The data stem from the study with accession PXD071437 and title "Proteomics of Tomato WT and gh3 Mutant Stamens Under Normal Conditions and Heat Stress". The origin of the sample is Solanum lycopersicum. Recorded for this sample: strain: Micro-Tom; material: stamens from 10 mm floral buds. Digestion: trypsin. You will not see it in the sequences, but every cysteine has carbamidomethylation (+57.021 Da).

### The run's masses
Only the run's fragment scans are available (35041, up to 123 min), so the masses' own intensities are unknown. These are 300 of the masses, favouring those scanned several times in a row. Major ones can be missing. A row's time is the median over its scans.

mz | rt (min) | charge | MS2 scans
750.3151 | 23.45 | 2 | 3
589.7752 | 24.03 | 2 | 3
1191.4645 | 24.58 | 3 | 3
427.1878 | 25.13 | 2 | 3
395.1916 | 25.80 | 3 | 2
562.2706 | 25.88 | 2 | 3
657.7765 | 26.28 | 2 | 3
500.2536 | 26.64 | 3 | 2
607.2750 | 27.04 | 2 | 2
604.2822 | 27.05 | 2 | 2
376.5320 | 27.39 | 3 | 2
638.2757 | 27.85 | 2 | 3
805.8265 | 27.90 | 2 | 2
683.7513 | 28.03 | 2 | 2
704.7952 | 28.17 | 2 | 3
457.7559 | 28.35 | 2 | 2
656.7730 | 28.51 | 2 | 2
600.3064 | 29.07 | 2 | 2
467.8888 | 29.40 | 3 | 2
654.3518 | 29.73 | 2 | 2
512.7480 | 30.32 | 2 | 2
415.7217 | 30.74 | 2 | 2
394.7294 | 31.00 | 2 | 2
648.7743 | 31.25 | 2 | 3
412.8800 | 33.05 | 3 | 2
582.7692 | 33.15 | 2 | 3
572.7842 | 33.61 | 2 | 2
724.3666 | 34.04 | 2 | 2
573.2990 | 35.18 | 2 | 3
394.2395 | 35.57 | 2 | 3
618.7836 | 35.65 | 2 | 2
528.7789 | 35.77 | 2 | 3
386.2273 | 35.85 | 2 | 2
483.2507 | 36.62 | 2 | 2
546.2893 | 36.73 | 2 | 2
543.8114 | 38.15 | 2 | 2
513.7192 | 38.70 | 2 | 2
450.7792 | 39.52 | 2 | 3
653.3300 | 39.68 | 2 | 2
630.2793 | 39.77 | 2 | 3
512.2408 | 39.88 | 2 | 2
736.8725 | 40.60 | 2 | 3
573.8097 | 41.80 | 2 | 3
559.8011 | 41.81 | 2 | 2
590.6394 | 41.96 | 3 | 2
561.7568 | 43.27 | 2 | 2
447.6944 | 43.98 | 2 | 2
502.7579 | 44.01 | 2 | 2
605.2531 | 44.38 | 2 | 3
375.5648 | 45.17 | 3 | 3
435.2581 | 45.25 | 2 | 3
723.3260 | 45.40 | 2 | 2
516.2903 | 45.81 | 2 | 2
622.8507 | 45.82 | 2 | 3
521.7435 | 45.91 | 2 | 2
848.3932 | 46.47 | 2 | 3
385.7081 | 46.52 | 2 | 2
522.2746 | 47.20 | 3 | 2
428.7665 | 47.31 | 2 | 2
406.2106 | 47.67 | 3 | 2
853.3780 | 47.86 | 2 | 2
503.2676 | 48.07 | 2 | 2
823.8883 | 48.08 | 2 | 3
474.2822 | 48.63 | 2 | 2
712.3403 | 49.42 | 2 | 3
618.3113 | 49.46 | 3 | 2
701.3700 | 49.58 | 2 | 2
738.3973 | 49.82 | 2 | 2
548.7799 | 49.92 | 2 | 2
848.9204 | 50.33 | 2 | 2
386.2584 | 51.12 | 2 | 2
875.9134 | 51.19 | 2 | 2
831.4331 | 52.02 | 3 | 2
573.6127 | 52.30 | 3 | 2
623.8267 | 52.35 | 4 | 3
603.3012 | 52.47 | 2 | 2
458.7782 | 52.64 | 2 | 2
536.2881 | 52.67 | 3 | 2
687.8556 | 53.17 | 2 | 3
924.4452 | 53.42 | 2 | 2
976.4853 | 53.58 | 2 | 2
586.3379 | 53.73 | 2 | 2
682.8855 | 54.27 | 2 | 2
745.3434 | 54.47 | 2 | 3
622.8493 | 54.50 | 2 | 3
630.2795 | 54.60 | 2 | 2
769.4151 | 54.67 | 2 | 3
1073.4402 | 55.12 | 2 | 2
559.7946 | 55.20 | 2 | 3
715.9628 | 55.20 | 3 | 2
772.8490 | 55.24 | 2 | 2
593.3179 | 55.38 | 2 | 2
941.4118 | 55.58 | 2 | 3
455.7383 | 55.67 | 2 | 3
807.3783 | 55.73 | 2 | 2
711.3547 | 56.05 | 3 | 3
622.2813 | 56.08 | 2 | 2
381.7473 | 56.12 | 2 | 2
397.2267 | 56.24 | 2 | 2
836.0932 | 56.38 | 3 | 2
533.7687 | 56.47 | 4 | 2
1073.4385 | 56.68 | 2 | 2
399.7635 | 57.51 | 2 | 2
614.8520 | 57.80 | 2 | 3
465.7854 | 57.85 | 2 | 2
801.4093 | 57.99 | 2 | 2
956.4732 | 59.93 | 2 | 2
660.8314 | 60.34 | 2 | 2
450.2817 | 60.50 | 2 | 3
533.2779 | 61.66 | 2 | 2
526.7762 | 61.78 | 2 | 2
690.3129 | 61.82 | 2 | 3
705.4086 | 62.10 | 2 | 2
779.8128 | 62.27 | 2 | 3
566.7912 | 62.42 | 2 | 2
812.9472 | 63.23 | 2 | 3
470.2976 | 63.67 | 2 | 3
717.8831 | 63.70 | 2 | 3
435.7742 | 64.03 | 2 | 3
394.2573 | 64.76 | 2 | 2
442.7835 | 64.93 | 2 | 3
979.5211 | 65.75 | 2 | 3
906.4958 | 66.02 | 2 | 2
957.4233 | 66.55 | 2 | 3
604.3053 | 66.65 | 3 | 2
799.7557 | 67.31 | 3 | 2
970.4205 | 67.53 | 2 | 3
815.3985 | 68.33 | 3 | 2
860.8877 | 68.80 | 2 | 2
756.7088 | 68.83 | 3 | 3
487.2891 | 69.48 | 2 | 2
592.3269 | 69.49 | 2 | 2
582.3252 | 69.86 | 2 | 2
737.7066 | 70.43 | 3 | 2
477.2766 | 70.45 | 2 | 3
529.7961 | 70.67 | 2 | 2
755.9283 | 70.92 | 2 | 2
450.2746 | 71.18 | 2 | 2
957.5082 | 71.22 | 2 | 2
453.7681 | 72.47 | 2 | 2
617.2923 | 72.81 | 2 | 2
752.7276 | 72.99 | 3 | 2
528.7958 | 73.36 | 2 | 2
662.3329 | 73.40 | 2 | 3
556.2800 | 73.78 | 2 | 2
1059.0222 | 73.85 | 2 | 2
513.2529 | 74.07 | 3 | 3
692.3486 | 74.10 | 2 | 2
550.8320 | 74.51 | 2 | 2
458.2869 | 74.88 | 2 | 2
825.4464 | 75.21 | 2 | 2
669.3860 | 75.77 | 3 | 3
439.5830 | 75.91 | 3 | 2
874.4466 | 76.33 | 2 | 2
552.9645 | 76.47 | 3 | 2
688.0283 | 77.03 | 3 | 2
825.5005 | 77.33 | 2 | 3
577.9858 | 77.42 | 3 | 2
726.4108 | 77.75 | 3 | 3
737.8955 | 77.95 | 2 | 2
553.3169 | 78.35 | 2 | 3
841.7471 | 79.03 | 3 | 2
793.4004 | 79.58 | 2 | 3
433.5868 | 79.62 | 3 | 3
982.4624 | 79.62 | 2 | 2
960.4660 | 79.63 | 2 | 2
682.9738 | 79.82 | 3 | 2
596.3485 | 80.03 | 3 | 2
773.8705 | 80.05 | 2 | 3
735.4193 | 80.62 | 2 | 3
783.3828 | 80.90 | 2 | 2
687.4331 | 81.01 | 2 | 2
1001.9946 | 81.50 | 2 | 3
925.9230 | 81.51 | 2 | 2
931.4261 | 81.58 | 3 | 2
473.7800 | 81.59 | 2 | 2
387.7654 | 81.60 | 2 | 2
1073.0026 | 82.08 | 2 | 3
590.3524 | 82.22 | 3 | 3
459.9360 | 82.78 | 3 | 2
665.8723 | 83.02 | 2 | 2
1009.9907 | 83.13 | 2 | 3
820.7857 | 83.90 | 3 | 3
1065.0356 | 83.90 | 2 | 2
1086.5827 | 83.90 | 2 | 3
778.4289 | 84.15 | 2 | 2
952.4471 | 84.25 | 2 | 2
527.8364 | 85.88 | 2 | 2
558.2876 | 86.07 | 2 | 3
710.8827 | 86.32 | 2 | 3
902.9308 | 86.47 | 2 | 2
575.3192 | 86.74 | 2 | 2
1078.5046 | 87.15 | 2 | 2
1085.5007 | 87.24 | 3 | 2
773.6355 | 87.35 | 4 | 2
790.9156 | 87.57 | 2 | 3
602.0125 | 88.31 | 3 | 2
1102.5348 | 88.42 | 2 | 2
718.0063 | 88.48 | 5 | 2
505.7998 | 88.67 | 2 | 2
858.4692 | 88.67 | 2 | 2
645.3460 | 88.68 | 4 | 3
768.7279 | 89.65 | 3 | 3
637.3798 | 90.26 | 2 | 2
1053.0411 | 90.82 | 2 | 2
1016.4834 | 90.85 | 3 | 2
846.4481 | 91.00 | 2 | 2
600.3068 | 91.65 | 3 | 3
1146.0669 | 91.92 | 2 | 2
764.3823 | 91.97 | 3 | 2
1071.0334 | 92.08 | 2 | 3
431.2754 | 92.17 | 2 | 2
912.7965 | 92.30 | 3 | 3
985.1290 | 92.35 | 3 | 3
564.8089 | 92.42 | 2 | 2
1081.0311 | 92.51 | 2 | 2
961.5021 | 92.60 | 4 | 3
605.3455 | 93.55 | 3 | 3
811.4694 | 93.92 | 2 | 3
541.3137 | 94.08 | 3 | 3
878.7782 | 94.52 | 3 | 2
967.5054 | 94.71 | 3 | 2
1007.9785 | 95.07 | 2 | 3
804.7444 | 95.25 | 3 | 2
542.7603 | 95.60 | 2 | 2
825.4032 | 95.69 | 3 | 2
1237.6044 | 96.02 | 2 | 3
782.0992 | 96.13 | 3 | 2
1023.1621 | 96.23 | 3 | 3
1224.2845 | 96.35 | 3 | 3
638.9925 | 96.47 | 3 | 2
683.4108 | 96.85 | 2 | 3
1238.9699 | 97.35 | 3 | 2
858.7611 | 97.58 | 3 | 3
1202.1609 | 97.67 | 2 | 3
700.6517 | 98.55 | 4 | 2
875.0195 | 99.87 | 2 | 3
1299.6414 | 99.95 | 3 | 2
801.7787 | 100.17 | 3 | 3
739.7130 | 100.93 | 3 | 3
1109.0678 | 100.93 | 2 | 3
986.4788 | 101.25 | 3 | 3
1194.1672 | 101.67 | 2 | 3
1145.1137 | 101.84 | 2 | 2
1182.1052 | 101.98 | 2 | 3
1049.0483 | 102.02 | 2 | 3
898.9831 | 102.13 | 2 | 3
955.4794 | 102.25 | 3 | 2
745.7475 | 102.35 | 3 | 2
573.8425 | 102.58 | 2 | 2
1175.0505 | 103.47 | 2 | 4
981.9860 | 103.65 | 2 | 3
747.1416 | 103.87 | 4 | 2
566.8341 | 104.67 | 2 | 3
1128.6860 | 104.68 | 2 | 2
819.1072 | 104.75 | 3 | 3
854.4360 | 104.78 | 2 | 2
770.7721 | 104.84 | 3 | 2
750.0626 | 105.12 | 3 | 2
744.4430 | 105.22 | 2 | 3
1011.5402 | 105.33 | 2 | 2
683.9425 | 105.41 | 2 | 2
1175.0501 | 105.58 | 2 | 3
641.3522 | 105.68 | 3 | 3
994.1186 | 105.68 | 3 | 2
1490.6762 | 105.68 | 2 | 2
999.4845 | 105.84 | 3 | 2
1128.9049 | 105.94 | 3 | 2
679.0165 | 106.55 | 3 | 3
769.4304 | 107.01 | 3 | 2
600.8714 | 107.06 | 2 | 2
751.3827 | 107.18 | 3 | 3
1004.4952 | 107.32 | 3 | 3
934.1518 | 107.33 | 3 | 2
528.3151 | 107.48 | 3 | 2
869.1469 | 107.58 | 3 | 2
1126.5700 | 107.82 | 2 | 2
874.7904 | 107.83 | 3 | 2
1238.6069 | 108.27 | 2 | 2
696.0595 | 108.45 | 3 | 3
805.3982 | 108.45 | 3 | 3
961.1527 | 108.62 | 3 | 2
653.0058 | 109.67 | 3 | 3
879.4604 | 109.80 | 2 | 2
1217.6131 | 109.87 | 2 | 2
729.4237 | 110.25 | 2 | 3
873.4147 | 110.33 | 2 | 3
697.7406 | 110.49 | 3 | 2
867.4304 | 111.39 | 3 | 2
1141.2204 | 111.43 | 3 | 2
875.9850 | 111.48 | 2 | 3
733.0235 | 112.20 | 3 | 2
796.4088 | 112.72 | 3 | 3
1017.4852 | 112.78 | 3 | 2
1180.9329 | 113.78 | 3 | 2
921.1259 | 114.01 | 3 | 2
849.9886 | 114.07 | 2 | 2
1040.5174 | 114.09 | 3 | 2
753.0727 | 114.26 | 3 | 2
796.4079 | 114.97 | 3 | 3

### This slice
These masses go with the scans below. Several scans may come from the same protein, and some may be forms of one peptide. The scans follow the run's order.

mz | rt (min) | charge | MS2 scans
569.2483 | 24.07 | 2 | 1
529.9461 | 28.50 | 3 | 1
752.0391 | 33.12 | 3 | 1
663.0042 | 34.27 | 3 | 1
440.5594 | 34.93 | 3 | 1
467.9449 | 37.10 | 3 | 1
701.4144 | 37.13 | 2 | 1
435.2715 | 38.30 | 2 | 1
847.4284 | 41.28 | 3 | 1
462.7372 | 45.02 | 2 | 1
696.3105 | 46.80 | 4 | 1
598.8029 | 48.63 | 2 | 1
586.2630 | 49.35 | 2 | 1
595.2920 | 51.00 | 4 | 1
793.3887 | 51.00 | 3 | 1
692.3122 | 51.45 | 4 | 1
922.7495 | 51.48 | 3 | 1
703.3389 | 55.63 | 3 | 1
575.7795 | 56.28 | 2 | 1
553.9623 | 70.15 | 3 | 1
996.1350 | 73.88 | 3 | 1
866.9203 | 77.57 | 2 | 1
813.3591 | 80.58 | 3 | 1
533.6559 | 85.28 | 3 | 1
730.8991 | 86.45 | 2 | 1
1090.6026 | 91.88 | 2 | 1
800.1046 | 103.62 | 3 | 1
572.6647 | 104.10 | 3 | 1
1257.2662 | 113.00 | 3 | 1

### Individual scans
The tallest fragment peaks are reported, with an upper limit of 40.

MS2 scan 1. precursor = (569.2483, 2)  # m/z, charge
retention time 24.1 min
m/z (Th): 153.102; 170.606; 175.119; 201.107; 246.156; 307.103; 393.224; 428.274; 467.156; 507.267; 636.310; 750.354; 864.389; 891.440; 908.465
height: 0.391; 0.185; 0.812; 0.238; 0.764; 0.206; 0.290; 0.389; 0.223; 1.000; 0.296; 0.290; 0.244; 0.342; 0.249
Peak annotations:
y1 +R	175.119
y2 +A	246.156
y3 +F	393.224
y4 +N	507.267
y5 +E	636.310
y6 +N	750.354
y7 +N	864.389
Matches:
* EGSNNENFAR - 99%
Source protein: Hyaluronan/mRNA-binding protein domain-containing protein (LOC101255921, A0A3Q7EJL3)

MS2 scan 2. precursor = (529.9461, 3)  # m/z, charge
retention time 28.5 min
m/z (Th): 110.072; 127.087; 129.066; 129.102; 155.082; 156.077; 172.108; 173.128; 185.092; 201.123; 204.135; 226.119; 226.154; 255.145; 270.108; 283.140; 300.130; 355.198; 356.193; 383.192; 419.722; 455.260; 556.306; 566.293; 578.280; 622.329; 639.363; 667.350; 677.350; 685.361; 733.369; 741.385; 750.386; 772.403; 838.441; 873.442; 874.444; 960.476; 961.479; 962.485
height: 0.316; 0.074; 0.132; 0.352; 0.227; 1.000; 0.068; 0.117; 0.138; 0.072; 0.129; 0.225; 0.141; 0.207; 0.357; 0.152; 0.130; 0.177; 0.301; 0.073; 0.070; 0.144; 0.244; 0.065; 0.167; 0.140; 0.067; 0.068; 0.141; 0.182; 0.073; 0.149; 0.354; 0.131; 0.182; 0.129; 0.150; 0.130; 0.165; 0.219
Peak annotations:
y1 +H	156.077
y2 +V	255.145
y3 +T	356.193
y4 +V	455.260
y5 +T	556.306
y7 +GQ	741.385
y8 +P	838.441
y8(2+)	419.722
b2 +AG	129.066
b4 +NG	300.130
b7 +PKP	622.329
b8 +Q	750.386
b14(2+)	667.350
b8-NH3	733.369
internal-GP-CO	127.087
internal-GP	155.082
internal-TV-CO	173.128
internal-TV	201.123
internal-PQ	226.119
internal-PK	226.154
internal-QPG	283.140
imm. H	110.072
Matches:
* AGNGPKPQPGQTVTVH - 99%
Source protein: peptidylprolyl isomerase (CIP3, Q2VY16)

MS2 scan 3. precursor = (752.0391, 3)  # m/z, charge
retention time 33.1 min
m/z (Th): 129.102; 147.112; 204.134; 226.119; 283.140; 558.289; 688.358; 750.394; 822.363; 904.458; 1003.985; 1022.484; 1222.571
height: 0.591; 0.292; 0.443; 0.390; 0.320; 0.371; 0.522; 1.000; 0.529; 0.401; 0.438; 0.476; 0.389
Against scan 2, the neutral mass is about 666.28 Da heavier. The peaks in common include scan 2's b8. Moved by the same mass: that scan's y1 to 822.363 (y7 here), y3 to 1022.484 (y9 here), y5 to 1222.571 (y11 here).
Peak annotations:
y1 +K	147.112
y2 +G	204.134
y7	822.363
y9 +TV	1022.484
y11 +TV	1222.571
b8	750.394
b10 +PG	904.458
y1-H2O	129.102
b12-H2O(2+)	558.289
internal-PQ	226.119
internal-QPG	283.140
Matches:
* AGNGPKPQPGQTVTVHCTGYGK - 90%
Source protein: peptidylprolyl isomerase (CIP3, Q2VY16)

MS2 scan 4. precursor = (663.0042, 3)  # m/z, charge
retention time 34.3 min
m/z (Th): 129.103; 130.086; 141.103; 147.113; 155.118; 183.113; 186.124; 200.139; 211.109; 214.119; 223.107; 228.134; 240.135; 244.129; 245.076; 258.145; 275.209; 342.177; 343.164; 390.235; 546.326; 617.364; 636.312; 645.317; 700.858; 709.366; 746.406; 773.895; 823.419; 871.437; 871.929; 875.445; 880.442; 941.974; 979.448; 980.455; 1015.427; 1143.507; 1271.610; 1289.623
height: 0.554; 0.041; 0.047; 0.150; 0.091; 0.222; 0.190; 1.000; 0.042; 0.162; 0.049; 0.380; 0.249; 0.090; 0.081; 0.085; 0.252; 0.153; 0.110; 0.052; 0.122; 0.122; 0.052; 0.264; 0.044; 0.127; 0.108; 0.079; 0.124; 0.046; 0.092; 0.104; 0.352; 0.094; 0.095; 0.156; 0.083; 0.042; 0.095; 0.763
Peak annotations:
y1 +K	147.113
y2 +K	275.209
y3 +D	390.235
y5 +GV	546.326
y6 +A	617.364
y7 +E	746.406
y8 +E	875.445
y12	1289.623
y12(2+)	645.317
y13(2+) +K	709.366
y14(2+) +E	773.895
y15(2+) +V	823.419
y16(2+) +N	880.442
b2 +NL	228.134
b3 +N	342.177
y1-H2O	129.103
y1-NH3	130.086
y12-H2O	1271.610
y12-H2O(2+)	636.312
y13-NH3(2+)	700.858
y16-H2O(2+)	871.437
y16-NH3(2+)	871.929
b2-NH3	211.109
a2	200.139
internal-NV-CO	186.124
internal-NV	214.119
internal-EK-H2O	240.135
internal-DK	244.129
internal-EK	258.145
internal-NVE	343.164
Matches:
* NLNVEKPSTEEEAGVDKK - 99%
Source protein: Hyaluronan/mRNA-binding protein domain-containing protein (LOC101255921, A0A3Q7EJL3)

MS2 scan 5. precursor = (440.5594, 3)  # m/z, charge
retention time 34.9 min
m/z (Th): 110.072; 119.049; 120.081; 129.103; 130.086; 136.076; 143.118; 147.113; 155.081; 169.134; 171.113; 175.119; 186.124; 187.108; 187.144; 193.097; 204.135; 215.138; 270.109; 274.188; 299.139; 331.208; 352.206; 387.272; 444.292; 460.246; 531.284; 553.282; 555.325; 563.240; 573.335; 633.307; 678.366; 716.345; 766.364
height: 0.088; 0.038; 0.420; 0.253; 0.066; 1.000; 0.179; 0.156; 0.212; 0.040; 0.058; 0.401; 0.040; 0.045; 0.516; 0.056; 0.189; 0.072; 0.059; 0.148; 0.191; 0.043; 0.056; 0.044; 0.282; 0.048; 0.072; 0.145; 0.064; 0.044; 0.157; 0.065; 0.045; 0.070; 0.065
Peak annotations: nothing assigned
Matches: unknown

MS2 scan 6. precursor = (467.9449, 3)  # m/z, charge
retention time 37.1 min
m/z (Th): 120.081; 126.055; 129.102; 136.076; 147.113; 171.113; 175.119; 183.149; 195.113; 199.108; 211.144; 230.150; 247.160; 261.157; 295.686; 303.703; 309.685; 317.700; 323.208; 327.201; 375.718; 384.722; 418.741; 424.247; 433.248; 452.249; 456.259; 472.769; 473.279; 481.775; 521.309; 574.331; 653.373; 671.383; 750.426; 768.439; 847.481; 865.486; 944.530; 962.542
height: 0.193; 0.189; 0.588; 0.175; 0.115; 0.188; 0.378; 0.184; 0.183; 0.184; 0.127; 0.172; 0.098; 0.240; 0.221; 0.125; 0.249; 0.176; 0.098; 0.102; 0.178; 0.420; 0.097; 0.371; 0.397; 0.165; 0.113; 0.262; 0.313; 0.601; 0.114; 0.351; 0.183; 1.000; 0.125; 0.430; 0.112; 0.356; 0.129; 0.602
Peak annotations:
y1 +R	175.119
y4 +QAV	473.279
y5 +T	574.331
y6 +P	671.383
y7 +P	768.439
y7(2+)	384.722
y8 +P	865.486
y8(2+)	433.248
y9 +P	962.542
y9(2+)	481.775
b2 +LP	211.144
b6(2+)	317.700
y4-NH3	456.259
y6-H2O	653.373
y7-H2O	750.426
y7-H2O(2+)	375.718
y8-H2O	847.481
y8-H2O(2+)	424.247
y9-H2O	944.530
y9-H2O(2+)	472.769
a2	183.149
internal-AV	171.113
internal-PP	195.113
internal-PT	199.108
internal-TK	230.150
internal-KPP	323.208
internal-PTK	327.201
internal-PTKPP	521.309
Matches:
* LPTKPPPPTQAVR - 99%
Source protein: Hyaluronan/mRNA-binding protein domain-containing protein (LOC101255921, A0A3Q7EJL3)

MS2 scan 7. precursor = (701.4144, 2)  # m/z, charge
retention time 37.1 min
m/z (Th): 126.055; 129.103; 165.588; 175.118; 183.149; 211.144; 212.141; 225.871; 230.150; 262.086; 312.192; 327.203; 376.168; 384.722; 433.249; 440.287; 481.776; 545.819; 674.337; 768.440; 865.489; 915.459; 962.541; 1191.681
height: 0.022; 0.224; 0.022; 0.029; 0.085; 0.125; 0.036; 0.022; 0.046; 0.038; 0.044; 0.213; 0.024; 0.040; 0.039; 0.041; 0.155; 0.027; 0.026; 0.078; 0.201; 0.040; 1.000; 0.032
Same neutral mass as scan 6, in a different charge state and at about the same time. The peaks in common include scan 6's b2, y1, y7, y7(2+), y8, y8(2+), y9 and y9(2+).
Peak annotations:
y1 +R	175.118
y7	768.440
y7(2+)	384.722
y8 +P	865.489
y8(2+)	433.249
y9 +P	962.541
y9(2+)	481.776
y10(2+) +K	545.819
y11 +T	1191.681
b2 +LP	211.144
b3 +T	312.192
b4 +K	440.287
a2	183.149
internal-TK-H2O	212.141
internal-TK	230.150
internal-PTK	327.203
Matches:
* LPTKPPPPTQAVR - 99%
Source protein: Hyaluronan/mRNA-binding protein domain-containing protein (LOC101255921, A0A3Q7EJL3)

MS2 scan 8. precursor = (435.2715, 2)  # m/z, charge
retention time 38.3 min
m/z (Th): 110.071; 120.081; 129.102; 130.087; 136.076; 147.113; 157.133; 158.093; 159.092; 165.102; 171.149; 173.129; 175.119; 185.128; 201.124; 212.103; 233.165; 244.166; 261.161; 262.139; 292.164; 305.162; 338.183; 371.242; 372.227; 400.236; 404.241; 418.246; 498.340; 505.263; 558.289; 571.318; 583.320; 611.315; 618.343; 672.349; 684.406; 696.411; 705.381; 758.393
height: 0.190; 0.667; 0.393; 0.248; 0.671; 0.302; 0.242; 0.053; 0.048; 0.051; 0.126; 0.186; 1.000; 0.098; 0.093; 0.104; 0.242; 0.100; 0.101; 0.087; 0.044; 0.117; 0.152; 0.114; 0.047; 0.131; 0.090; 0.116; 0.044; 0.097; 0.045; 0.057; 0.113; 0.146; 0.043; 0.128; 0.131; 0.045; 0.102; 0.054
Peak annotations: nothing assigned
Matches: none found

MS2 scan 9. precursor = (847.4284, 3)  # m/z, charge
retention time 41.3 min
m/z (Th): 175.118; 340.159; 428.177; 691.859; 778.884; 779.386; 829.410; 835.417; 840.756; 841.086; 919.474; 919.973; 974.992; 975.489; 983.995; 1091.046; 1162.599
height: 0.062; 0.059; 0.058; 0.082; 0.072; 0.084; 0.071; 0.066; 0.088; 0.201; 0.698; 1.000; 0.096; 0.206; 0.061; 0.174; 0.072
Peak annotations: nothing assigned
Matches: none found

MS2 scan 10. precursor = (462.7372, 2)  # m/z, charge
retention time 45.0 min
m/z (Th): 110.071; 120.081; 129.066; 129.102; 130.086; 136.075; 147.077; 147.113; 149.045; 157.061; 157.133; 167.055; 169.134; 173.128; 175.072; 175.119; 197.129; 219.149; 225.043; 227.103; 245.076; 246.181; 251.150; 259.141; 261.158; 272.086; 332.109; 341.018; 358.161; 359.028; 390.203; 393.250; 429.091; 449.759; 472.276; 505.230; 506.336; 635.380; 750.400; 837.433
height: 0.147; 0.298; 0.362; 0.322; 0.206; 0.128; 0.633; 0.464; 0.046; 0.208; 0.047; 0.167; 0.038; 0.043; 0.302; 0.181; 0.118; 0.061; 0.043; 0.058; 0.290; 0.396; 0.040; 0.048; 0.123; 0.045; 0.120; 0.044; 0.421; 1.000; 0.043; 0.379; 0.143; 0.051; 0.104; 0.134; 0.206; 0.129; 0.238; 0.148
Peak annotations:
y1 +K	147.113
y2 +V	246.181
y3 +F	393.250
y4 +I	506.336
y5 +E	635.380
y6 +D	750.400
y7 +S	837.433
b2 +SS	175.072
y1-H2O	129.102
y1-NH3	130.086
b2-H2O	157.061
b3-H2O	272.086
a2	147.077
internal-DE	245.076
internal-IF	261.158
internal-SDE	332.109
internal-DEI	358.161
internal-EIF	390.203
internal-DEIF	505.230
imm. F	120.081
Matches:
* SSDEIFVK - 99%
Source protein: Hyaluronan/mRNA-binding protein domain-containing protein (LOC101255921, A0A3Q7EJL3)

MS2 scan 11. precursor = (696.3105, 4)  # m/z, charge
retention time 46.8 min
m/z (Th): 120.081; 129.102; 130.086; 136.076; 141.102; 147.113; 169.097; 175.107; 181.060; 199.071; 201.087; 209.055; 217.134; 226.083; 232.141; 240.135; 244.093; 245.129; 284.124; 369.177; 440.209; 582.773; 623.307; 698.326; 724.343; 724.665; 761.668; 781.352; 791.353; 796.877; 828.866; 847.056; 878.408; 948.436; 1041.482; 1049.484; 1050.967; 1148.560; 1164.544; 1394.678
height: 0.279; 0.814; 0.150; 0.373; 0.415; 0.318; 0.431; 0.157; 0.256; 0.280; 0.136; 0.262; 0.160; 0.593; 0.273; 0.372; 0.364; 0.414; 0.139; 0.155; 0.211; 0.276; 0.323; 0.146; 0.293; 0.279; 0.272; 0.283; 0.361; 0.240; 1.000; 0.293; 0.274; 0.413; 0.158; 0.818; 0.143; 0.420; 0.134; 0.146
Peak annotations:
y1 +K	147.113
y13(2+)	828.866
y22(3+)	847.056
b2 +EN	244.093
y1-H2O	129.102
y1-NH3	130.086
y15-H2O(2+)	948.436
y17-H2O(2+)	1041.482
b2-H2O	226.083
internal-PAA	240.135
internal-PAAE	369.177
imm. Y	136.076
Matches:
* ENPAAEAADKEPEDKEM[+15.9949]TLEEYEK - 60%
* something unlisted - 40%
Source protein: Hyaluronan/mRNA-binding protein domain-containing protein (LOC101255921, A0A3Q7EJL3), if the peptide is right

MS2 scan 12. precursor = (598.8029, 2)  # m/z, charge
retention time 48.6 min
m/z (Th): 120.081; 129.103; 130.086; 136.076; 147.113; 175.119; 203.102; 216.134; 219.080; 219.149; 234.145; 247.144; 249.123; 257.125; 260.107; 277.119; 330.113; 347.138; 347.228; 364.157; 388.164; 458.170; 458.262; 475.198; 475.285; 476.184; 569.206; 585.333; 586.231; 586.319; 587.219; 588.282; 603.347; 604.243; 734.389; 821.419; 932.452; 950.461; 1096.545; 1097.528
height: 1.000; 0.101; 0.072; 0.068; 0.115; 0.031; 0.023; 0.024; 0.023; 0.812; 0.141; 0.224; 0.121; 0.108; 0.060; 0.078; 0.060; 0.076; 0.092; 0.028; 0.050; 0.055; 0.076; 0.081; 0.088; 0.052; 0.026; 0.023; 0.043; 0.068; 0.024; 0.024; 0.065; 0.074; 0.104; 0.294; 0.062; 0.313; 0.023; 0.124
Peak annotations:
y1 +K	147.113
y2 +S	234.145
y3 +I	347.228
y4 +Q	475.285
y5 +Q	603.347
y6 +M	734.389
y7 +S	821.419
y8 +E	950.461
y9 +F	1097.528
b2 +VF	247.144
y1-H2O	129.103
y1-NH3	130.086
y2-H2O	216.134
y4-NH3	458.262
y5-H2O	585.333
y5-NH3	586.319
y8-H2O	932.452
a2	219.149
internal-SM	219.080
internal-FE-CO	249.123
internal-QQ	257.125
internal-MQ	260.107
internal-FE	277.119
internal-SMQ	347.138
internal-MQQ	388.164
internal-SMQQ	475.198
internal-ESMQ	476.184
imm. F	120.081
Matches:
* VFESMQQISK - 99%
Source protein: Hyaluronan/mRNA-binding protein domain-containing protein (LOC101255921, A0A3Q7EJL3)

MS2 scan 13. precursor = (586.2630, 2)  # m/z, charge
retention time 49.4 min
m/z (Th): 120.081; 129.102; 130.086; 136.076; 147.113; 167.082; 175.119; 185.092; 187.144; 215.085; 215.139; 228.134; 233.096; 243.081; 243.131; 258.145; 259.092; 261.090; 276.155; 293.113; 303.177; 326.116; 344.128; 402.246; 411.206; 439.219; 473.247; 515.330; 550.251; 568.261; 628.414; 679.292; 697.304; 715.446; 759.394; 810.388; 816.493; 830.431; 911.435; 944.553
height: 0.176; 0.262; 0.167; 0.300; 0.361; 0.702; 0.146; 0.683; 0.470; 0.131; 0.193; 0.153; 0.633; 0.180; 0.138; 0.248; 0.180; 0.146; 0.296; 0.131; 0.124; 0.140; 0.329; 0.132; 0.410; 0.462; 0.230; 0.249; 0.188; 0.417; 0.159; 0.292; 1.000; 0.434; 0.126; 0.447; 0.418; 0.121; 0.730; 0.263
Peak annotations:
y1 +K	147.113
y2 +E	276.155
y3 +Y	439.219
y4 +E	568.261
y5 +E	697.304
y6 +L	810.388
y7 +T	911.435
b2 +EM	261.090
y1-H2O	129.102
y1-NH3	130.086
y2-H2O	258.145
y4-H2O	550.251
y5-H2O	679.292
b2-H2O	243.081
b3-H2O	344.128
a2	233.096
internal-TL-CO	187.144
internal-TL	215.139
internal-EE	259.092
internal-EY	293.113
imm. Y	136.076
Matches:
* EMTLEEYEK - 99%
Source protein: Hyaluronan/mRNA-binding protein domain-containing protein (LOC101255921, A0A3Q7EJL3)
Likely interfering peptide: LNQTSILVQR [z=2] - y1 175.119, b2 228.134, y2 303.177, y3 402.246, y4 515.330, y5 628.414, y6 715.446, y7 816.493, y8 944.553

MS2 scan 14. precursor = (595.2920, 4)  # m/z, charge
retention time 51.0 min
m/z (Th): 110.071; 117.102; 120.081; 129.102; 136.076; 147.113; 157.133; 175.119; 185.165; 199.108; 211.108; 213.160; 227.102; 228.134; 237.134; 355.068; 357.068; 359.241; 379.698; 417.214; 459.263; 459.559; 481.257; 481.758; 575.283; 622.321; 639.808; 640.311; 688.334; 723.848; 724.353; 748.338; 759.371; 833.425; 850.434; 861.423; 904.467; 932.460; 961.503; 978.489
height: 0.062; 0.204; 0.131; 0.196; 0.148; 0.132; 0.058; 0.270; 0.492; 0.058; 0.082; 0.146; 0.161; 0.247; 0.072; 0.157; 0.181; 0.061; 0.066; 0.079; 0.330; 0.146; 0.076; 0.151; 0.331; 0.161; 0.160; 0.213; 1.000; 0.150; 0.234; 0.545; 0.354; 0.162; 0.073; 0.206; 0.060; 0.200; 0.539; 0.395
Peak annotations:
y1 +R	175.119
y7(2+)	379.698
y10(2+) +YVE	575.283
y11(2+) +E	639.808
y12(2+) +P	688.334
y13(2+) +A	723.848
y14(2+) +A	759.371
b7	748.338
b8 +I	861.423
b9 +A	932.460
a8	833.425
a9	904.467
internal-PE-CO	199.108
internal-PE	227.102
internal-GGI	228.134
imm. F	120.081
imm. Y	136.076
y11(2+) iso1	640.311
y13(2+) iso1	724.353
Matches:
* NREFSGGIAAPEYVEGGRPSER - 90%
Source protein: Hyaluronan/mRNA-binding protein domain-containing protein (LOC101255921, A0A3Q7EJL3)

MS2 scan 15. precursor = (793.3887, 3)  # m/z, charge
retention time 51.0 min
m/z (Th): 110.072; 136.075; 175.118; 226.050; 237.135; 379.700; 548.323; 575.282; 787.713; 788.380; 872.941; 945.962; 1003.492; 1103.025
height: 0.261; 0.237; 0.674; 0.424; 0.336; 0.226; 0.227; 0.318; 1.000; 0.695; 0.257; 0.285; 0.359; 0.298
Same neutral mass as scan 14, in a different charge state and at about the same time. Shared peaks include scan 14's y1, y7(2+) and y10(2+).
Peak annotations:
y1 +R	175.118
y7(2+)	379.700
y10(2+) +YVE	575.282
y17(2+)	872.941
b10	1003.492
b18(2+)	945.962
parent-NH3(3+)	787.713
imm. Y	136.075
Matches:
* NREFSGGIAAPEYVEGGRPSER - 90%
Source protein: Hyaluronan/mRNA-binding protein domain-containing protein (LOC101255921, A0A3Q7EJL3)

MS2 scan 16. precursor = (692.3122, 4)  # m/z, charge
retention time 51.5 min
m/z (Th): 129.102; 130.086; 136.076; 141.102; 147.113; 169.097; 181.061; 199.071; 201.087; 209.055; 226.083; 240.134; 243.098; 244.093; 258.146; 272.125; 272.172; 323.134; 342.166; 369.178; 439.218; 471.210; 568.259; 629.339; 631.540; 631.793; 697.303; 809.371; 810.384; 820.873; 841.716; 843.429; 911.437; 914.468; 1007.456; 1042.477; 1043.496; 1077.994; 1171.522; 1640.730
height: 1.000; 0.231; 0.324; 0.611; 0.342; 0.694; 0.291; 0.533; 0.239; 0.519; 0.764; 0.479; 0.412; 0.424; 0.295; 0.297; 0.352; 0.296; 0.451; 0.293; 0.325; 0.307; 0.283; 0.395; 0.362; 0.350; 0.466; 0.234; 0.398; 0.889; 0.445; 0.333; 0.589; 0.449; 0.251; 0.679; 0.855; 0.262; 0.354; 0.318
Compared with scan 13, this peptide measures about 1594.71 Da heavier. Recurring here: that scan's y1, y3, y4, y5, y6 and y7.
Peak annotations:
y1 +K	147.113
y3 +YE	439.218
y4 +E	568.259
y5 +E	697.303
y6 +L	810.384
y7 +T	911.437
y8 +M	1042.477
y9 +E	1171.522
y13	1640.730
y13(2+)	820.873
y18(2+)	1077.994
y21(3+) +AAE	809.371
y22(3+) +P	841.716
y22(4+)	631.540
b2 +EN	244.093
y1-H2O	129.102
y1-NH3	130.086
y2-H2O	258.146
b2-H2O	226.083
b3-H2O	323.134
internal-PA-CO	141.102
internal-PA	169.097
internal-AE	201.087
internal-PAA	240.134
internal-AAE	272.125
internal-PAAE	369.178
imm. Y	136.076
y22(4+) iso1	631.793
Matches:
* ENPAAEAADKEPEDKEMTLEEYEK - 99%
Source protein: Hyaluronan/mRNA-binding protein domain-containing protein (LOC101255921, A0A3Q7EJL3)

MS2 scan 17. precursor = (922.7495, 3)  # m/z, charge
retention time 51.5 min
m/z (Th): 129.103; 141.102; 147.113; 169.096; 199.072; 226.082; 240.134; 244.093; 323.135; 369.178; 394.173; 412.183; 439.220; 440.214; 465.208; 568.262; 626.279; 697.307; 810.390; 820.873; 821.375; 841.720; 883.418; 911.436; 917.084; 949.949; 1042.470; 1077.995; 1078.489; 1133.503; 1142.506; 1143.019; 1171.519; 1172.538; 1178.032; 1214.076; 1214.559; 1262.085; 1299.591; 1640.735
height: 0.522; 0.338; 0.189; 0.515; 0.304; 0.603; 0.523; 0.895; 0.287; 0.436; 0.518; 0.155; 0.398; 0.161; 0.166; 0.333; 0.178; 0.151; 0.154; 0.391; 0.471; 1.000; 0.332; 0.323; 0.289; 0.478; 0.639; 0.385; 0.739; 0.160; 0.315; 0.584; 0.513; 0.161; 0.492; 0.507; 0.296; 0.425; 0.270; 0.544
Same neutral mass as scan 16, at another charge and at about the same time. Recurring here: scan 16's y6, y7, y8, y9, y13, y13(2+), y18(2+) and y22(3+).
Peak annotations:
y1 +K	147.113
y3 +YE	439.220
y4 +E	568.262
y5 +E	697.307
y6 +L	810.390
y7 +T	911.436
y8 +M	1042.470
y9 +E	1171.519
y13	1640.735
y13(2+)	820.873
y18(2+)	1077.995
y19(2+) +E	1142.506
y20(2+) +A	1178.032
y22(2+) +PA	1262.085
y22(3+)	841.720
b2 +EN	244.093
b4 +PA	412.183
y1-H2O	129.103
y19-H2O(2+)	1133.503
b2-H2O	226.082
b3-H2O	323.135
b4-H2O	394.173
b5-H2O	465.208
internal-PA-CO	141.102
internal-PA	169.096
internal-PAA	240.134
internal-PAAE	369.178
internal-PAAEA	440.214
y13(2+) iso1	821.375
y18(2+) iso1	1078.489
Matches:
* ENPAAEAADKEPEDKEMTLEEYEK - 99%
Source protein: Hyaluronan/mRNA-binding protein domain-containing protein (LOC101255921, A0A3Q7EJL3)

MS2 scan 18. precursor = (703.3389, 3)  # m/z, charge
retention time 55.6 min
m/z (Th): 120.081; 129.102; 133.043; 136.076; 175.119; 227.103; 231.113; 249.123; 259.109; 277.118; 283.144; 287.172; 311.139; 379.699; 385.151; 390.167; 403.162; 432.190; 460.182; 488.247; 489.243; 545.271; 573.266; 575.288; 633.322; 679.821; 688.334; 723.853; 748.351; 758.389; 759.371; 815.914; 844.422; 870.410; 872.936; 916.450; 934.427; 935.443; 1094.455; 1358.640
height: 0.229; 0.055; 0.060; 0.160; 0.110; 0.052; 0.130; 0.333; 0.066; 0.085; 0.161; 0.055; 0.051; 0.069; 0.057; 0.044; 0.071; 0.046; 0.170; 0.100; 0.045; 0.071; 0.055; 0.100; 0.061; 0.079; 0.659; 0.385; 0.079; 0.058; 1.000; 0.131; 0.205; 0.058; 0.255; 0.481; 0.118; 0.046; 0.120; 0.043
Compared with scan 14, the neutral mass is about 270.14 Da lighter. The peaks in common include that scan's y1, y7(2+), y10(2+), y12(2+), y13(2+) and y14(2+).
Peak annotations:
y1 +R	175.119
y4 +PSE	488.247
y7 +GGR	758.389
y7(2+)	379.699
y10(2+) +YVE	575.288
y12(2+) +PE	688.334
y13(2+) +A	723.853
y14(2+) +A	759.371
y15(2+) +I	815.914
y16(2+) +G	844.422
y17(2+) +G	872.936
y18(2+) +S	916.450
b2 +EF	277.118
y8-NH3	870.410
y12-NH3	1358.640
y12-NH3(2+)	679.821
b2-H2O	259.109
b4-H2O	403.162
b5-H2O	460.182
b6-H2O	573.266
a2	249.123
internal-PE	227.103
internal-PEY	390.167
imm. F	120.081
imm. Y	136.076
Matches:
* EFSGGIAAPEYVEGGRPSER - 99%
Source protein: Hyaluronan/mRNA-binding protein domain-containing protein (LOC101255921, A0A3Q7EJL3)
Likely interfering peptide: FYCWDTAGQEK [z=2] - b2 311.139, y6 633.322, y7 748.351, y8 934.427, y9 1094.455

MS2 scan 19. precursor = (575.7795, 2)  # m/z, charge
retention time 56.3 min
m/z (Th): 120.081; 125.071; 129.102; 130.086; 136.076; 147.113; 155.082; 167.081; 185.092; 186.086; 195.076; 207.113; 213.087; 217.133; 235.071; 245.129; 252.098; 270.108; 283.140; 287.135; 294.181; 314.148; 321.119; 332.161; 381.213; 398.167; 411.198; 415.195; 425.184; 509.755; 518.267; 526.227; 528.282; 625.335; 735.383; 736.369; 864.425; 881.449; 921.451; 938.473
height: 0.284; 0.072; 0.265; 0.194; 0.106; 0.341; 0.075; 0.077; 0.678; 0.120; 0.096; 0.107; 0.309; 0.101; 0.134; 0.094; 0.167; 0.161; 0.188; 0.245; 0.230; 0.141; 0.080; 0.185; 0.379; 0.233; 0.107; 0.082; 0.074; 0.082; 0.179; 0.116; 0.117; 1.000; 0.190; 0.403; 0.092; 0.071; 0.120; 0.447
Peak annotations:
y1 +K	147.113
y2 +F	294.181
y3 +S	381.213
y4 +F	528.282
y5 +P	625.335
y7 +QQ	881.449
y8 +G	938.473
y9(2+) +P	518.267
b2 +DP	213.087
b3 +G	270.108
b4 +Q	398.167
b5 +Q	526.227
y1-H2O	129.102
y1-NH3	130.086
y6-H2O	735.383
y6-NH3	736.369
y7-NH3	864.425
y8-NH3	921.451
y9-NH3(2+)	509.755
b2-H2O	195.076
b3-H2O	252.098
a2	185.092
internal-PG	155.082
internal-GQ	186.086
internal-PF-CO	217.133
internal-PF	245.129
internal-PGQ	283.140
internal-GQQ	314.148
internal-PFS	332.161
internal-PGQQ	411.198
imm. F	120.081
Matches:
* DPGQQPFSFK - 99%
Source protein: peptidylprolyl isomerase (CIP3, Q2VY16)

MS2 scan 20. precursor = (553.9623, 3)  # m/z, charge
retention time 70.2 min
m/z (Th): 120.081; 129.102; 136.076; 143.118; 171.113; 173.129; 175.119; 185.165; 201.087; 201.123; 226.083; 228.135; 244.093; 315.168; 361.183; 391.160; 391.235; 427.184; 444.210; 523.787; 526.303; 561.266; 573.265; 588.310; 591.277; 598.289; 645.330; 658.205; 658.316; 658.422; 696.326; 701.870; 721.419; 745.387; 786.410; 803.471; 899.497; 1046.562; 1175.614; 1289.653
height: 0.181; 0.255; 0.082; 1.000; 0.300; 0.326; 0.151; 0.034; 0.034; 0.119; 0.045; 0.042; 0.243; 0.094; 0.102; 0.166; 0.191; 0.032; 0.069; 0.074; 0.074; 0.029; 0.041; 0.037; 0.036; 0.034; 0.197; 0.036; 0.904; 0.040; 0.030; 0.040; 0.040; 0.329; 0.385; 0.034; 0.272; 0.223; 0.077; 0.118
Peak annotations:
y1 +R	175.119
y3 +GE	361.183
y5 +AE	561.266
y6 +P	658.316
y7 +K	786.410
y8 +L	899.497
y9 +F	1046.562
y9(2+)	523.787
y10 +E	1175.614
y10(2+)	588.310
y11 +N	1289.653
y11(2+)	645.330
y12(2+) +I	701.870
y13(2+) +S	745.387
b2 +AV	171.113
a2	143.118
internal-SI-CO	173.129
internal-AE	201.087
internal-SI	201.123
internal-NE-H2O	226.083
internal-IN	228.135
internal-NE	244.093
internal-SIN	315.168
internal-NEF	391.160
internal-SINE	444.210
imm. F	120.081
Matches:
* AVSINEFLKPAEGER - 99%
Source protein: Hyaluronan/mRNA-binding protein domain-containing protein (LOC101255921, A0A3Q7EJL3)

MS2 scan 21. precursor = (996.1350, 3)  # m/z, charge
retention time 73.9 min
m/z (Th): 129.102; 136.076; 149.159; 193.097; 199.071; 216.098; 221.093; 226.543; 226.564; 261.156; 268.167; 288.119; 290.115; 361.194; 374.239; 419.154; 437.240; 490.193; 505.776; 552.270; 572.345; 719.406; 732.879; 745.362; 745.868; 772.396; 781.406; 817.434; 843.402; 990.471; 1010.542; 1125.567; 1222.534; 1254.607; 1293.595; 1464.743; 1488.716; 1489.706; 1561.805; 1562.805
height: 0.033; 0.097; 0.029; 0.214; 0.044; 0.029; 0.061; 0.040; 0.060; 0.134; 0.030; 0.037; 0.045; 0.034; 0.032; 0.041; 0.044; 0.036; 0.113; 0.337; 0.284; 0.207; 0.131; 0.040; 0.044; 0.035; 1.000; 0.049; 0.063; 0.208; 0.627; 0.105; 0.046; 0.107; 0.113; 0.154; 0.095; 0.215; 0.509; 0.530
Peak annotations:
y3 +GGK	261.156
y4 +L	374.239
y6 +PT	572.345
y7 +F	719.406
y10 +PGH	1010.542
y10(2+)	505.776
y11 +D	1125.567
y12 +E	1254.607
y14 +PI	1464.743
y14(2+)	732.879
y15 +P	1561.805
y15(2+)	781.406
b2 +GY	221.093
y1-H2O	129.102
y15-H2O(2+)	772.396
b3-H2O	290.115
b4-H2O	419.154
b5-H2O	490.193
a2	193.097
parent-NH3(3+)	990.471
internal-NT	216.098
internal-SEA	288.119
internal-PPIE	437.240
internal-PPIED	552.270
imm. Y	136.076
y15 iso1	1562.805
Matches:
* GYSEANTMSNVEAAPPIEDPGHFPTLGGK - 90%
Source protein: Hyaluronan/mRNA-binding protein domain-containing protein (LOC101255921, A0A3Q7EJL3)

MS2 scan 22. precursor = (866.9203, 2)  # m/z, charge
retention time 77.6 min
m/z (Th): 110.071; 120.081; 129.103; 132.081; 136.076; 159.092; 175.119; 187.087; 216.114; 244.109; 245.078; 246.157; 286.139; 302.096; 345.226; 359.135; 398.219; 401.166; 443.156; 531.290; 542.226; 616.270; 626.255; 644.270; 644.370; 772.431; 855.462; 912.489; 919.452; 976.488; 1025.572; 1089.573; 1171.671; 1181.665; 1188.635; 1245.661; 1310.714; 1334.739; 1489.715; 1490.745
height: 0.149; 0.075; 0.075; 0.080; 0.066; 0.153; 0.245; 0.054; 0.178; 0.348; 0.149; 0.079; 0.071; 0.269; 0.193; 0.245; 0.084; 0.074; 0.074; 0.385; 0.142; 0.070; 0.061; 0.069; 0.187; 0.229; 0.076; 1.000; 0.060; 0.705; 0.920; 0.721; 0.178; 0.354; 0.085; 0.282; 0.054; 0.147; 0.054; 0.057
Peak annotations:
y1 +R	175.119
y2 +A	246.157
y3 +V	345.226
y5 +GE	531.290
y6 +L	644.370
y7 +Q	772.431
y8 +M[+15.9949]	919.452
y9 +G	976.488
y10 +L	1089.573
y11 +V	1188.635
y12 +G	1245.661
y14 +DE	1489.715
b2 +GW	244.109
b3 +D	359.135
b6 +EGV	644.270
y9-CH4SO	912.489
y10-CH4SO	1025.572
y12-CH4SO	1181.665
y13-CH4SO	1310.714
b6-H2O	626.255
a2	216.114
a6	616.270
internal-DE	245.078
internal-EGV	286.139
internal-DEG	302.096
internal-DEGV	401.166
imm. W	159.092
Matches:
* GWDEGVLGM[+15.9949]QLGEVAR - 99%
Source protein: peptidylprolyl isomerase (CIP3, Q2VY16)

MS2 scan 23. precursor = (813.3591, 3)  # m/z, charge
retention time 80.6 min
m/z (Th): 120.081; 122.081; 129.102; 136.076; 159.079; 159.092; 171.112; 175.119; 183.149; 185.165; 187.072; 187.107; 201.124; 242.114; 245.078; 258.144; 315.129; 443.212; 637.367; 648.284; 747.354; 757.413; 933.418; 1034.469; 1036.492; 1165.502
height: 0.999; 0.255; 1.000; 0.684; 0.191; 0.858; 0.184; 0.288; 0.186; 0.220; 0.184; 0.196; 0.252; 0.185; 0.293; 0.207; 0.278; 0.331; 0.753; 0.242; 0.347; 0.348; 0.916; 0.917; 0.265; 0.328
Peak annotations:
y6	648.284
y7 +V	747.354
y9 +GE	933.418
y10 +T	1034.469
y11 +M	1165.502
y1-H2O	129.102
y2-H2O	258.144
imm. W	159.092
Matches:
* GNWGTEADEVTLMTGEVADEGEK - 60%
* something unlisted - 40%
Source protein: Hyaluronan/mRNA-binding protein domain-containing protein (LOC101255921, A0A3Q7EJL3), if the peptide is right

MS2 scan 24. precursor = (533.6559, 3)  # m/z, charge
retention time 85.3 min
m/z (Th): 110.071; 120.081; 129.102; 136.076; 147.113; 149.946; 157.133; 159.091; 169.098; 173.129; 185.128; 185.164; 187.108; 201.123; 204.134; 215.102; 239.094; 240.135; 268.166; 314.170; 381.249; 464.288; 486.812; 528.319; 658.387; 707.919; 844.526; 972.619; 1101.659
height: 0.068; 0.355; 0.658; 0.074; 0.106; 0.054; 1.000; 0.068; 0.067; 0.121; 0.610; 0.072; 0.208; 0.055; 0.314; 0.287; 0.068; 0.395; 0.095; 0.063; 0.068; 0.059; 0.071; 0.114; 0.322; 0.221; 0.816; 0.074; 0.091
Peak annotations:
y1 +K	147.113
y2 +G	204.134
y4 +FL	464.288
y8	844.526
y9 +K	972.619
y9(2+)	486.812
y10 +E	1101.659
y12(2+) +DV	658.387
y13(2+) +V	707.919
b2 +AL	185.128
y1-H2O	129.102
y2-NH3	187.108
a2	157.133
internal-VD	215.102
internal-PGL	268.166
internal-VDV	314.170
internal-PGLL	381.249
internal-PGLLF	528.319
imm. F	120.081
Matches:
* ALVDVEKPGLLFLGK - 99%
Source protein: Electron transfer flavoprotein subunit beta (LOC101248614, A0A3Q7J2W8)

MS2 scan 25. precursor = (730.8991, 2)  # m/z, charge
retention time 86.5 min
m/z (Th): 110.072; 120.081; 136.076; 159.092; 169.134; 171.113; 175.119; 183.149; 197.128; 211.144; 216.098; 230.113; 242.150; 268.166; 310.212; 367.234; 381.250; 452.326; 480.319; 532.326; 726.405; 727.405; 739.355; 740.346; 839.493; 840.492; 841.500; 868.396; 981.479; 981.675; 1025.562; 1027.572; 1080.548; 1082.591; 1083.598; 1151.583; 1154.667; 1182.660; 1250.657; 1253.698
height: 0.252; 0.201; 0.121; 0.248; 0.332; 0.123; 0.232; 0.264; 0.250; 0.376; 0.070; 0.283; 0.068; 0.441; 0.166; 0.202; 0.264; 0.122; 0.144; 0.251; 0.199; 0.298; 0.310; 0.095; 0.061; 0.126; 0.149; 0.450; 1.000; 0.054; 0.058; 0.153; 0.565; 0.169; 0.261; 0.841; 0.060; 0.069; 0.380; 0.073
Peak annotations:
y1 +R	175.119
y5	739.355
y6 +E	868.396
y7 +I	981.479
y8 +V	1080.548
y9 +A	1151.583
y10 +V	1250.657
b2 +LP	211.144
b3 +V	310.212
b4 +A	381.250
b5 +V	480.319
a2	183.149
a5	452.326
internal-PV-CO	169.134
internal-VA	171.113
internal-PV	197.128
internal-PVA	268.166
internal-PVAV	367.234
imm. Y	136.076
imm. W	159.092
Matches:
* LPVAVIESWYQR - 99%
Source protein: Ferrochelatase (LOC101263738, A0A3Q7HMZ6)
Likely interfering peptide: AGSM[+15.9949]DNGDGIAVGWLGHPIFR [z=3] - b3 216.098, y4 532.326, y6 726.405, y7 839.493, y9 1082.591

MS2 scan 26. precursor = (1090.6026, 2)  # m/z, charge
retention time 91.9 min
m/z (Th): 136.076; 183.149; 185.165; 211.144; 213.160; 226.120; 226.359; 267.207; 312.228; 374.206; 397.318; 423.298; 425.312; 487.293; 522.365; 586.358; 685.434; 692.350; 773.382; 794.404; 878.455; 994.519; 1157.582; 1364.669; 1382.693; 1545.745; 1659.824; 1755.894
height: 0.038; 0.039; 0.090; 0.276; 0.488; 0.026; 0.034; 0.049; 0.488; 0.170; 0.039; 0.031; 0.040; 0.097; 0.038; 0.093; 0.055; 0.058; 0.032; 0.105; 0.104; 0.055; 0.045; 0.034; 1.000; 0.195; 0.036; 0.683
Peak annotations:
y8	794.404
y10 +SI	994.519
y11 +Y	1157.582
y13 +PQ	1382.693
y14 +Y	1545.745
y14(2+)	773.382
y16 +PL	1755.894
y16(2+)	878.455
b2 +LV	213.160
b3 +V	312.228
b4 +L	425.312
b5 +P	522.365
y13-H2O	1364.669
a2	185.165
a4	397.318
internal-LP-CO	183.149
internal-LP	211.144
internal-PQ	226.120
internal-PLY	374.206
internal-VLPL	423.298
internal-LPLY	487.293
imm. Y	136.076
Matches:
* LVVLPLYPQYSISTTGSSVR - 90%
Source protein: Ferrochelatase (LOC101263738, A0A3Q7HMZ6)

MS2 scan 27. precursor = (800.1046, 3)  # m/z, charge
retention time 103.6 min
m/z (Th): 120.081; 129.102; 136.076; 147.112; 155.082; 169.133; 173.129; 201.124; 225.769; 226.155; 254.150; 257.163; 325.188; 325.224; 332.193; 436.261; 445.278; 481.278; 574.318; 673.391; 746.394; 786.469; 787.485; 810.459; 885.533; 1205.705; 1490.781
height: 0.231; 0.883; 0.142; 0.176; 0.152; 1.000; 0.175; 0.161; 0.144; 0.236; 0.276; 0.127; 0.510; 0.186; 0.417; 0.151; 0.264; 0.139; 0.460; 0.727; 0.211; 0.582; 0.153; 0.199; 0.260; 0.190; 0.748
Peak annotations:
y1 +K	147.112
y3 +GQ	332.193
y4 +L	445.278
y5 +E	574.318
y6 +V	673.391
y7 +L	786.469
y8 +V	885.533
y13	1490.781
b3 +VGP	254.150
b5 +VQ	481.278
y2-H2O	257.163
a2	129.102
a3	226.155
internal-GP	155.082
internal-PVQ	325.188
imm. Y	136.076
Matches:
* VGPVQWLKPYTDEVLVELGQK - 99%
Source protein: Ferrochelatase (LOC101263738, A0A3Q7HMZ6)

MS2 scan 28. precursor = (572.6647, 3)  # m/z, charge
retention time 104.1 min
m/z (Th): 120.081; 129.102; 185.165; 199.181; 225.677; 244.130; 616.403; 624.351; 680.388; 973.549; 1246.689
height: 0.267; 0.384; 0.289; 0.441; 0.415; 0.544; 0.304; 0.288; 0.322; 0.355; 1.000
Peak annotations:
y5	616.403
y8 +DEL	973.549
y11 +SSV	1246.689
y12(2+) +L	680.388
b3 +SGV	244.130
y1-H2O	129.102
Matches:
* SGVILSSVDELIDKLK - 90%
Source protein: Electron transfer flavoprotein subunit beta (LOC101248614, A0A3Q7J2W8)

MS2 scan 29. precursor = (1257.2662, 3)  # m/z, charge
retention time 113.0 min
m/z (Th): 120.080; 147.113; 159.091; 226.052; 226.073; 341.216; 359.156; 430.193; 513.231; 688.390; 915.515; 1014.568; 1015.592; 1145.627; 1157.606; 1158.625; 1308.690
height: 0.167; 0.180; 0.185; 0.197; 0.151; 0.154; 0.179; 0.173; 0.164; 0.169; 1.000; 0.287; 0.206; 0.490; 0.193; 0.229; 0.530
Peak annotations: nothing assigned
Matches: no reliable match

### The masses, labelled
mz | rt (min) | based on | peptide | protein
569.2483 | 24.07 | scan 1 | EGSNNENFAR | Hyaluronan/mRNA-binding protein domain-containing protein (A0A3Q7EJL3)
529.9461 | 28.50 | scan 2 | AGNGPKPQPGQTVTVH | CIP3
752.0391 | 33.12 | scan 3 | AGNGPKPQPGQTVTVHCTGYGK | CIP3
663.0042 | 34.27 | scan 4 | NLNVEKPSTEEEAGVDKK | Hyaluronan/mRNA-binding protein domain-containing protein (A0A3Q7EJL3)
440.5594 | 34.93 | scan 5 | unassigned | -
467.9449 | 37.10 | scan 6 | LPTKPPPPTQAVR | Hyaluronan/mRNA-binding protein domain-containing protein (A0A3Q7EJL3)
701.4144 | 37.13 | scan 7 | LPTKPPPPTQAVR | Hyaluronan/mRNA-binding protein domain-containing protein (A0A3Q7EJL3)
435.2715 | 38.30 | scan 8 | unassigned | -
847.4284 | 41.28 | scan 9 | unassigned | -
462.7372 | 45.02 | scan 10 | SSDEIFVK | Hyaluronan/mRNA-binding protein domain-containing protein (A0A3Q7EJL3)
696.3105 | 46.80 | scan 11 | ENPAAEAADKEPEDKEM[+15.9949]TLEEYEK (uncertain) | Hyaluronan/mRNA-binding protein domain-containing protein (A0A3Q7EJL3), if the peptide is right
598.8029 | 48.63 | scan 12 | VFESMQQISK | Hyaluronan/mRNA-binding protein domain-containing protein (A0A3Q7EJL3)
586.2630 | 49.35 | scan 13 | EMTLEEYEK | Hyaluronan/mRNA-binding protein domain-containing protein (A0A3Q7EJL3)
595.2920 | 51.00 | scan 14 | NREFSGGIAAPEYVEGGRPSER | Hyaluronan/mRNA-binding protein domain-containing protein (A0A3Q7EJL3)
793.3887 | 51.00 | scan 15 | NREFSGGIAAPEYVEGGRPSER | Hyaluronan/mRNA-binding protein domain-containing protein (A0A3Q7EJL3)
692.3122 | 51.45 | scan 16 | ENPAAEAADKEPEDKEMTLEEYEK | Hyaluronan/mRNA-binding protein domain-containing protein (A0A3Q7EJL3)
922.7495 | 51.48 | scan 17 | ENPAAEAADKEPEDKEMTLEEYEK | Hyaluronan/mRNA-binding protein domain-containing protein (A0A3Q7EJL3)
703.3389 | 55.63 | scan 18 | EFSGGIAAPEYVEGGRPSER | Hyaluronan/mRNA-binding protein domain-containing protein (A0A3Q7EJL3)
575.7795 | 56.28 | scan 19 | DPGQQPFSFK | CIP3
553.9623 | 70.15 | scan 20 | AVSINEFLKPAEGER | Hyaluronan/mRNA-binding protein domain-containing protein (A0A3Q7EJL3)
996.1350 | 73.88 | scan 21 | GYSEANTMSNVEAAPPIEDPGHFPTLGGK | Hyaluronan/mRNA-binding protein domain-containing protein (A0A3Q7EJL3)
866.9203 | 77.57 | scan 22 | GWDEGVLGM[+15.9949]QLGEVAR | CIP3
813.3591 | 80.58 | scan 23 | GNWGTEADEVTLMTGEVADEGEK (uncertain) | Hyaluronan/mRNA-binding protein domain-containing protein (A0A3Q7EJL3), if the peptide is right
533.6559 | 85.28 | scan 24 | ALVDVEKPGLLFLGK | Electron transfer flavoprotein subunit beta (A0A3Q7J2W8)
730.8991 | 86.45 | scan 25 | LPVAVIESWYQR | Ferrochelatase (A0A3Q7HMZ6)
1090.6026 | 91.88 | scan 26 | LVVLPLYPQYSISTTGSSVR | Ferrochelatase (A0A3Q7HMZ6)
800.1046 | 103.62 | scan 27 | VGPVQWLKPYTDEVLVELGQK | Ferrochelatase (A0A3Q7HMZ6)
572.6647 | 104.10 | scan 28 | SGVILSSVDELIDKLK | Electron transfer flavoprotein subunit beta (A0A3Q7J2W8)
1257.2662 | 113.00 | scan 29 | unassigned | -

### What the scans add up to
- Scans 1, 4, 6, 7, 10, 12, 13, 14, 15, 16, 17, 18, 20 and 21: 11 peptides of Hyaluronan/mRNA-binding protein domain-containing protein (LOC101255921, A0A3Q7EJL3). These scans cover residues 50-62, 92-123, 199-240, 263-272, 274-281, 301-315 and 332-360 of its 360 residues. Scans 11 and 23 may belong here too.
- Scans 2, 3, 19 and 22: 4 peptides of peptidylprolyl isomerase (CIP3, Q2VY16). These scans cover residues 10-31, 44-53 and 62-77 of its 112 residues.
- Scans 24 and 28: 2 peptides of Electron transfer flavoprotein subunit beta (LOC101248614, A0A3Q7J2W8). These scans cover residues 103-117 and 230-245 of its 251 residues.
- Scans 25, 26 and 27: 3 peptides of Ferrochelatase (LOC101263738, A0A3Q7HMZ6). These scans cover residues 232-251, 266-277 and 354-374 of its 489 residues.